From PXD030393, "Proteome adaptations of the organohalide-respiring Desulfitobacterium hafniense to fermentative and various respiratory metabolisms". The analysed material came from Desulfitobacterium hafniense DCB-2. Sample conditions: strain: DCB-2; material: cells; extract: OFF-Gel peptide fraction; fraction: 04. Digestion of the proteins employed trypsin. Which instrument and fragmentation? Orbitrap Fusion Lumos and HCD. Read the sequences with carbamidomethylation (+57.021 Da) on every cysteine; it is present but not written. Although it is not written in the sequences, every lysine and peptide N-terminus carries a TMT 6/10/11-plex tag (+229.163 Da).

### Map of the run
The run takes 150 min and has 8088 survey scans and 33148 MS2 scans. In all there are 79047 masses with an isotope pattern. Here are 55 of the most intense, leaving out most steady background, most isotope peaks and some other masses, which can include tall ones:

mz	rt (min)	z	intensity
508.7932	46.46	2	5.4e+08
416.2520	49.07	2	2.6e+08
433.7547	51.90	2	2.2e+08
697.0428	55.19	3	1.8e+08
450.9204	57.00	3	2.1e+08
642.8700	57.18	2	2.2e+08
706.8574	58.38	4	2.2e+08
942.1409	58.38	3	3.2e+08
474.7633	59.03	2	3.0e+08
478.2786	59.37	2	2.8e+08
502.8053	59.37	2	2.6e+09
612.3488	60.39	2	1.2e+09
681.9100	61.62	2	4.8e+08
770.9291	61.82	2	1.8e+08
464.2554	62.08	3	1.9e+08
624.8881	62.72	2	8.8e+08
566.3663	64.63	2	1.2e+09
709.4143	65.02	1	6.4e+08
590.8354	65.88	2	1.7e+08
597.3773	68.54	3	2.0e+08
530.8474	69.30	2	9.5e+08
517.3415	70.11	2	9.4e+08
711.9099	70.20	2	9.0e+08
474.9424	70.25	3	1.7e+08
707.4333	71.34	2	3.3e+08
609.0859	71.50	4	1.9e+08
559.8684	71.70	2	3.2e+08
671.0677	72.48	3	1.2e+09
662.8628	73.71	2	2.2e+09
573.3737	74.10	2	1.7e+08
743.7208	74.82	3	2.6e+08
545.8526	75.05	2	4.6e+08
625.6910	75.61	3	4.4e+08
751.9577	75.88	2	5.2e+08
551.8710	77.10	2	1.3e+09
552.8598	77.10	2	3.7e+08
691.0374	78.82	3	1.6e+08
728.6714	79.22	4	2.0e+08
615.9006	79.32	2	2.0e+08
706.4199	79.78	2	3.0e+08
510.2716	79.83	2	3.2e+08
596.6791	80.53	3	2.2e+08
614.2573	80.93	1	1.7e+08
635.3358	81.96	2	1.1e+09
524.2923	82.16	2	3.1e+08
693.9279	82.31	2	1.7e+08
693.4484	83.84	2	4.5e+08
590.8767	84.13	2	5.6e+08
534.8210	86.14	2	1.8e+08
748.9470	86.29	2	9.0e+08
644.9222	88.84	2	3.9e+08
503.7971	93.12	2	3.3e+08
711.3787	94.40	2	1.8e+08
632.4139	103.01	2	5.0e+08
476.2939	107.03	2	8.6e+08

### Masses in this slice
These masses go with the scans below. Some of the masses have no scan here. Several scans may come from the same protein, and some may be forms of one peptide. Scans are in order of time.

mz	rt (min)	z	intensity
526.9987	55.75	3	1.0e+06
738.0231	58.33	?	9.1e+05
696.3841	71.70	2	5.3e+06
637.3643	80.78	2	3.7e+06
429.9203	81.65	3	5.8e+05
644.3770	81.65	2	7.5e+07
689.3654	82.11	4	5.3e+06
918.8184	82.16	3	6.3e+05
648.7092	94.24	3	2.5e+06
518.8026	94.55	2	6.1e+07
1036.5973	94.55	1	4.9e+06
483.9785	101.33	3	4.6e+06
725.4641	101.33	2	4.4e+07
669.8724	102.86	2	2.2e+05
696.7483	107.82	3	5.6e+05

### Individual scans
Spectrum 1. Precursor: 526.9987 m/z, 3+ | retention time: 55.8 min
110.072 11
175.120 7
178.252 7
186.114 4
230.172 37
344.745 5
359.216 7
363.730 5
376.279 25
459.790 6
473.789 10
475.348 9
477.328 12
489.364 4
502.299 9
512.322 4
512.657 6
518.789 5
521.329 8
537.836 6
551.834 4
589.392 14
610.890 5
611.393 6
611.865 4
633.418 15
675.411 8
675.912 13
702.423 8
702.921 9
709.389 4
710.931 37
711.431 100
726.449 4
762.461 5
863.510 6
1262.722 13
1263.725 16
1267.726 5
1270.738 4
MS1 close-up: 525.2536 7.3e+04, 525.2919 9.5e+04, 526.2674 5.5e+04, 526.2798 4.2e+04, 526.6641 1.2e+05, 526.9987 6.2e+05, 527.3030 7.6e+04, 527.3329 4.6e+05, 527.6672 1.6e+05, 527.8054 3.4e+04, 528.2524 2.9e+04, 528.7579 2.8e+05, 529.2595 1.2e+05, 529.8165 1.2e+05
Ions assigned: 376.28 y1; 477.33 y2; 633.42 y4; 762.46 y5; 863.51 y6; 610.89 y7^2; 359.22 b1; 473.79 b4^2; 502.30 b5^2; 551.83 b6^2; 230.17 intact tag; 611.39 y7^2 isotope
Likeliest peptide: EKTEGVTK
Match confidence: 0.99

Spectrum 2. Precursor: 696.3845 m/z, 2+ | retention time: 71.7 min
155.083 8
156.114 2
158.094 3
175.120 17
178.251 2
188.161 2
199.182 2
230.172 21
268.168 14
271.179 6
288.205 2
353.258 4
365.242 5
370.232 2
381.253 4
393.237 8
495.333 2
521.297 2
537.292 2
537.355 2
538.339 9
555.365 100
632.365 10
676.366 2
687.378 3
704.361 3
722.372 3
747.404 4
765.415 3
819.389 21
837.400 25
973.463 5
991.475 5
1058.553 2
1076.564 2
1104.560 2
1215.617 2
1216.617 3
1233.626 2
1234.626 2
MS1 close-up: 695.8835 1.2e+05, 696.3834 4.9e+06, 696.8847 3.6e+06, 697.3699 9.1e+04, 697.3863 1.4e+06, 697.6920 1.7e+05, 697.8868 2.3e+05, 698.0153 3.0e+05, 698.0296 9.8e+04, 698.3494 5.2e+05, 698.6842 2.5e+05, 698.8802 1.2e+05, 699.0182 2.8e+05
Ions assigned: none made
Likeliest peptide: unassigned

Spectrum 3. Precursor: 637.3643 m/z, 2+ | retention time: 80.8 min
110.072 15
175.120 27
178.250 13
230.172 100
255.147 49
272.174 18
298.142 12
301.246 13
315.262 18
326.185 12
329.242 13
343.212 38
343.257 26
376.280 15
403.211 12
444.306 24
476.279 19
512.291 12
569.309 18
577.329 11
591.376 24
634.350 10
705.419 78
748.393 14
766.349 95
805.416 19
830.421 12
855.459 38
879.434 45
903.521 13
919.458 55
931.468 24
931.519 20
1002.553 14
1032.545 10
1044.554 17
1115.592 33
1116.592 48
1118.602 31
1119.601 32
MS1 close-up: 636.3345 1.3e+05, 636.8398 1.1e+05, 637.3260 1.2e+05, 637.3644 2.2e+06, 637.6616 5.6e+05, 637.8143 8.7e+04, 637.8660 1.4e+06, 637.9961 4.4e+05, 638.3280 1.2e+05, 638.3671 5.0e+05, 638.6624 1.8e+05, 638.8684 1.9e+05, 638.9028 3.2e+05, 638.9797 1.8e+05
Ions assigned: 175.12 y1; 272.17 y2; 343.21 y3; 569.31 y5; 830.42 y7; 931.47 y8; 343.26 b1; 444.31 b2; 591.38 b3; 705.42 b4; 931.52 b6; 1002.55 b7; 255.15 y2-NH3; 326.19 y3-NH3; 315.26 a1; 903.52 a6; 298.14 int. PEA; 230.17 intact tag
Likeliest peptide: LTFNPEAPR
Match confidence: 0.99

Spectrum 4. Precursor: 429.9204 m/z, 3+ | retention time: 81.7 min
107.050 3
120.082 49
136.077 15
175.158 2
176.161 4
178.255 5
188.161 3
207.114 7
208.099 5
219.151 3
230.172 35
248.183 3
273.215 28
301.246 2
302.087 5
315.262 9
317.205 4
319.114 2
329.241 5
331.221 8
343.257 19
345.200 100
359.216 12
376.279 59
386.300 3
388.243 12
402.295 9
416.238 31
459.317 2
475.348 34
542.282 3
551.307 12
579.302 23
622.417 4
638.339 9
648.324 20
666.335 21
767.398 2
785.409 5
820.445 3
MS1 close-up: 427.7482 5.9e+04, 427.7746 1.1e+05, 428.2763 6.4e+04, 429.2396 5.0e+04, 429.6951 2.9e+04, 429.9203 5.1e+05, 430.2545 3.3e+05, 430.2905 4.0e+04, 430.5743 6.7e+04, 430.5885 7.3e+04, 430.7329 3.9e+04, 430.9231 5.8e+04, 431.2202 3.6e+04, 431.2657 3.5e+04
Ions assigned: 376.28 y1; 475.35 y2; 622.42 y3; 345.20 b1; 416.24 b2; 579.30 b3; 666.34 b4; 648.32 b4-H2O; 317.21 a1; 388.24 a2; 551.31 a3; 638.34 a4; 120.08 imm F; 136.08 imm Y; 230.17 intact tag
Likeliest peptide: DAYSFVK
Match confidence: 0.99

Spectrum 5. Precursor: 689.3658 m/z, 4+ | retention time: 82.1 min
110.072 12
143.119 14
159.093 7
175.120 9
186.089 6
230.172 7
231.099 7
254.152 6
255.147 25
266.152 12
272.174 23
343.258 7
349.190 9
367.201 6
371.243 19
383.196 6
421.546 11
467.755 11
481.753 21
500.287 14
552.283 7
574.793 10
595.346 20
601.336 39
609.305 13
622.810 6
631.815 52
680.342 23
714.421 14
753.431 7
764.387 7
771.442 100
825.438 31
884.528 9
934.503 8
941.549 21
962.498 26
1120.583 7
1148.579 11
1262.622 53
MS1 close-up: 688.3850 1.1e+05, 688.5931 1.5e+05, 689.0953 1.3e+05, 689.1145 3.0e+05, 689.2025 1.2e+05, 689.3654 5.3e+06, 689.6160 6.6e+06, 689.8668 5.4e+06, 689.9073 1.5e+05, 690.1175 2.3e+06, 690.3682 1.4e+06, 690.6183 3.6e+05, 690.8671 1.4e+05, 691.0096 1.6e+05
Ions assigned: 175.12 y1; 272.17 y2; 371.24 y3; 500.29 y4; 601.34 y5; 714.42 y6; 771.44 y7; 884.53 y8; 941.55 y9; 343.26 b1; 595.35 b3; 825.44 b5; 962.50 b6; 481.75 b6^2; 1148.58 b7; 574.79 b7^2; 1262.62 b8; 631.82 b8^2; 421.55 b8^3; 680.34 b9^2; 764.39 b11^2; 255.15 y2-NH3; 753.43 y7-H2O; 622.81 b8-H2O^2; 934.50 a6; 1120.58 a7; 186.09 int. GQ; 231.10 int. TE; 266.15 int. PPA; 367.20 int. PPAT; 552.28 int. PPATGQ; 110.07 imm H; 159.09 imm W; 230.17 intact tag
Likeliest peptide: IHDTEHWNPPATGQGIGLTEVPR
Match confidence: 0.99

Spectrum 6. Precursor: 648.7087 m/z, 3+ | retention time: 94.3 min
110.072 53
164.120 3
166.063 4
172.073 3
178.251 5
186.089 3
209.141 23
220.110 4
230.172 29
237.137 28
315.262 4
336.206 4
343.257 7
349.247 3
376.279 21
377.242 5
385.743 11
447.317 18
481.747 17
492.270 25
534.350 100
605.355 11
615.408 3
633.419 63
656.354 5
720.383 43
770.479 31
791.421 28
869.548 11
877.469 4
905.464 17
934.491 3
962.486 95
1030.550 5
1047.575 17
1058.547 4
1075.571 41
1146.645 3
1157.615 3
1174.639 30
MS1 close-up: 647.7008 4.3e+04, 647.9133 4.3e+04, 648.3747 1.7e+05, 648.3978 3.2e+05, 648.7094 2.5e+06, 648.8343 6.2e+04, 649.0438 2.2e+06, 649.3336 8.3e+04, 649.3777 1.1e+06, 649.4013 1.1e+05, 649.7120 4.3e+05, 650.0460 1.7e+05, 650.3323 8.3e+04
Ions assigned: 376.28 y1; 447.32 y2; 534.35 y3; 633.42 y4; 770.48 y5; 385.74 y5^2; 869.55 y6; 377.24 b1; 492.27 b2; 605.36 b3; 720.38 b4; 791.42 b5; 905.46 b6; 962.49 b7; 1075.57 b8; 1174.64 b9; 656.35 b10^2; 615.41 y4-H2O; 1058.55 b8-NH3; 1157.62 b9-NH3; 349.25 a1; 877.47 a6; 934.49 a7; 1047.58 a8; 1146.65 a9; 172.07 int. NG; 186.09 int. AN; 209.14 int. VH-CO; 237.14 int. VH; 336.21 int. VHV; 110.07 imm H; 230.17 intact tag
Likeliest peptide: FDIDANGIVHVSAK
Match confidence: 0.99

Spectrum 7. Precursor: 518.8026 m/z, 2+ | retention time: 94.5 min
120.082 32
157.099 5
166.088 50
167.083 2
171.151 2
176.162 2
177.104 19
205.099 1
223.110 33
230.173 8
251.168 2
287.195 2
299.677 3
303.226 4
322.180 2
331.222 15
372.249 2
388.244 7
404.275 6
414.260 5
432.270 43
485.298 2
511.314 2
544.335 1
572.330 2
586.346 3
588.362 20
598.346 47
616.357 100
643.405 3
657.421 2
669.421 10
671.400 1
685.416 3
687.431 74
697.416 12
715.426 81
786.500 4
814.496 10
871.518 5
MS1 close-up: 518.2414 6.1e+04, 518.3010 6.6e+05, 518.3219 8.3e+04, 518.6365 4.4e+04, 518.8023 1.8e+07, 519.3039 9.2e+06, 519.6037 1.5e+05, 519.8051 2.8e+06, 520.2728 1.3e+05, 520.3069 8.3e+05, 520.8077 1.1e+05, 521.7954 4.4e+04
Ions assigned: 166.09 y1; 223.11 y2; 322.18 y3; 331.22 b1; 432.27 b2; 616.36 b4; 715.43 b5; 814.50 b6; 871.52 b7; 205.10 y2-H2O; 414.26 b2-H2O; 511.31 b3-H2O; 598.35 b4-H2O; 697.42 b5-H2O; 303.23 a1; 404.28 a2; 588.36 a4; 687.43 a5; 786.50 a6; 157.10 int. VG; 120.08 imm F; 230.17 intact tag
Likeliest peptide: TTPSVVGF
Match confidence: 0.99

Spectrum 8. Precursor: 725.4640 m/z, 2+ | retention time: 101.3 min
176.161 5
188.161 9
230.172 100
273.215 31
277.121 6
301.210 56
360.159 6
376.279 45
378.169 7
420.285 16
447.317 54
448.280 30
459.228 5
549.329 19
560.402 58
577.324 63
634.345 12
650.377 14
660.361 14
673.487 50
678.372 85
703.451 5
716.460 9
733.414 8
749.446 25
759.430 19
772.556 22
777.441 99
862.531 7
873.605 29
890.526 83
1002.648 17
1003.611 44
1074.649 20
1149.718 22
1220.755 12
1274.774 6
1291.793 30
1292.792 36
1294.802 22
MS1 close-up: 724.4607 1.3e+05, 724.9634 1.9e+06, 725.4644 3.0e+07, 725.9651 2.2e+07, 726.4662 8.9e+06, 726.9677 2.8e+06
Ions assigned: 376.28 y1; 447.32 y2; 560.40 y3; 673.49 y4; 772.56 y5; 873.61 y6; 1002.65 y7; 1149.72 y8; 301.21 b1; 448.28 b2; 577.32 b3; 678.37 b4; 777.44 b5; 890.53 b6; 1003.61 b7; 1074.65 b8; 660.36 b4-H2O; 759.43 b5-H2O; 273.22 a1; 420.29 a2; 549.33 a3; 650.38 a4; 749.45 a5; 862.53 a6; 716.46 precursor-H2O^2; 277.12 int. FE; 360.16 int. FET-H2O; 378.17 int. FET; 230.17 intact tag
Likeliest peptide: AFETVILAK
Match confidence: 0.99

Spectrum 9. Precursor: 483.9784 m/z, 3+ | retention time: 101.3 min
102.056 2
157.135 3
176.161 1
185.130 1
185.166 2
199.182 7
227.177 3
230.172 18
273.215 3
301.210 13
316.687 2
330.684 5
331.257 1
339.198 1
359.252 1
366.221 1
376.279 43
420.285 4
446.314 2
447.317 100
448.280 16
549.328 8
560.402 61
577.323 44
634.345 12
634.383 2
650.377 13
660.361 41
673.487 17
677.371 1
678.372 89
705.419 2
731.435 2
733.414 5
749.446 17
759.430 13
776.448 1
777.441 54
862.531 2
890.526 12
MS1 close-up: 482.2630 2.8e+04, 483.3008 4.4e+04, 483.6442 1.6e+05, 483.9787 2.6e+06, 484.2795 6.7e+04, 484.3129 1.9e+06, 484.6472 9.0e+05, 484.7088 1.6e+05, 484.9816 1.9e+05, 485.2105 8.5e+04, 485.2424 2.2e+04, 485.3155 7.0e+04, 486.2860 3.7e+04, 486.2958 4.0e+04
Same neutral mass as scan 8, in a different charge state and at about the same time. Shared peaks include scan 8's b3, b4, b5, b6, y1, y2, y3 and y4.
Ions assigned: 376.28 y1; 447.32 y2; 560.40 y3; 673.49 y4; 301.21 b1; 448.28 b2; 577.32 b3; 678.37 b4; 777.44 b5; 890.53 b6; 359.25 y1-NH3; 660.36 b4-H2O; 759.43 b5-H2O; 273.22 a1; 420.29 a2; 549.33 a3; 650.38 a4; 749.45 a5; 862.53 a6; 157.14 int. LA-CO; 185.13 int. LA; 199.18 int. IL-CO; 227.18 int. IL; 102.06 imm E; 230.17 intact tag
Likeliest peptide: AFETVILAK
Match confidence: 0.99

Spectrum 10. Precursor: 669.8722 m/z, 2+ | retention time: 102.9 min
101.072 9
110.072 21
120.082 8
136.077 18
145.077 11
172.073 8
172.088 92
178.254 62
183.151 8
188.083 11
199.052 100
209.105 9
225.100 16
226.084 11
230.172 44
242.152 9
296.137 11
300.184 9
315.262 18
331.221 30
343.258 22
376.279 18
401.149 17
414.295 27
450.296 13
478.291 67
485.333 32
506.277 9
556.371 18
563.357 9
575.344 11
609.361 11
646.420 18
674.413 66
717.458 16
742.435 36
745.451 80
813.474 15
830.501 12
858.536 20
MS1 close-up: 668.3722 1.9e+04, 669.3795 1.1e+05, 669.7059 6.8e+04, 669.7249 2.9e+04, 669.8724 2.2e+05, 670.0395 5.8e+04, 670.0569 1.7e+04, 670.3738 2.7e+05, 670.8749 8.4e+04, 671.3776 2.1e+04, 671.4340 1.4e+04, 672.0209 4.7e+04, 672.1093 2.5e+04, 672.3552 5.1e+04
Ions assigned: 331.22 b1; 478.29 b2; 575.34 b3; 674.41 b4; 745.45 b5; 858.54 b6; 450.30 a2; 646.42 a4; 717.46 a5; 101.07 imm Q; 120.08 imm F; 136.08 imm Y; 230.17 intact tag
Likeliest peptide: TFPVALQNGY
Match confidence: 0.99

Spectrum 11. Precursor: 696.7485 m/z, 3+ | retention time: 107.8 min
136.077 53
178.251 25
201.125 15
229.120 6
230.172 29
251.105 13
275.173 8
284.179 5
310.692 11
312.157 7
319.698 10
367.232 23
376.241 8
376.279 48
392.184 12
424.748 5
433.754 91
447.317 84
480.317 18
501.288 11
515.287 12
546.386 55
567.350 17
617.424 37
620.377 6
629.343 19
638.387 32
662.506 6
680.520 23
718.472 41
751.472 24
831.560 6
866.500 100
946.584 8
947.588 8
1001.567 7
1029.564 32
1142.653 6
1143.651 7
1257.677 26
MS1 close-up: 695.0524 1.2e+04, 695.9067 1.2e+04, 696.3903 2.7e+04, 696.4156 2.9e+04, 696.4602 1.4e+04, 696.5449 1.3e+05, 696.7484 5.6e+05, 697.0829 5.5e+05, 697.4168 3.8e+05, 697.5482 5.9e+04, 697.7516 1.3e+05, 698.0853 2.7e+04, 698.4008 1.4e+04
Ions assigned: 376.28 y1; 447.32 y2; 546.39 y3; 617.42 y4; 718.47 y5; 831.56 y6; 946.58 y7; 367.23 b1; 480.32 b2; 567.35 b3; 284.18 b3^2; 638.39 b4; 319.70 b4^2; 751.47 b5; 376.24 b5^2; 866.50 b6; 433.75 b6^2; 1029.56 b7; 515.29 b7^2; 1142.65 b8; 1257.68 b9; 629.34 b9^2; 275.17 b3-H2O^2; 620.38 b4-H2O; 310.69 b4-H2O^2; 424.75 b6-H2O^2; 1001.57 a7; 201.13 int. LS; 229.12 int. LD; 392.18 int. LDY; 136.08 imm Y; 230.17 intact tag; 947.59 y7 isotope; 1143.65 b8 isotope
Likeliest peptide: HLSALDYLDITAVAK
Match confidence: 0.99

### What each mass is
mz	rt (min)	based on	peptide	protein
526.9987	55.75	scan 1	EKTEGVTK	dnaK
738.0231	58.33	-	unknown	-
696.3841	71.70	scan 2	unknown	-
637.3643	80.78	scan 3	LTFNPEAPR	ResB family protein (B8G2M6)
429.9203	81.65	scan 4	DAYSFVK	Hydrogen:quinone oxidoreductase (B8FWF6)
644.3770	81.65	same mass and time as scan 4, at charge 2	DAYSFVK	Hydrogen:quinone oxidoreductase (B8FWF6)
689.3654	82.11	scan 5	IHDTEHWNPPATGQGIGLTEVPR	Hydrogen:quinone oxidoreductase (B8FWF6)
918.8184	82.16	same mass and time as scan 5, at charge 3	IHDTEHWNPPATGQGIGLTEVPR	Hydrogen:quinone oxidoreductase (B8FWF6)
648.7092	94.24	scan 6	FDIDANGIVHVSAK	dnaK
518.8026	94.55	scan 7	TTPSVVGF	dnaK
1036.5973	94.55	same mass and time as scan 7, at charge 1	TTPSVVGF	dnaK
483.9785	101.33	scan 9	AFETVILAK	Hydrogen:quinone oxidoreductase (B8FWF6)
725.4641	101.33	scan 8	AFETVILAK	Hydrogen:quinone oxidoreductase (B8FWF6)
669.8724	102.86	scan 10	TFPVALQNGY	ResB family protein (B8G2M6)
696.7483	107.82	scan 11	HLSALDYLDITAVAK	Hydrogen:quinone oxidoreductase (B8FWF6)

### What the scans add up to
- Scans 1, 6 and 7: 3 peptides of Chaperone protein DnaK (dnaK, B8FUN4). These scans cover residues 35-42, 447-460 and 557-564 of its 614 residues.
- Scans 3 and 10: 2 peptides of ResB family protein (Dhaf_3358, B8G2M6). These scans cover residues 95-103 and 282-291 of its 434 residues.
- Scans 4, 5, 8, 9 and 11: 4 peptides of Hydrogen:quinone oxidoreductase (Dhaf_2742, B8FWF6). These scans cover residues 109-123, 329-335, 381-389 and 408-430 of its 518 residues.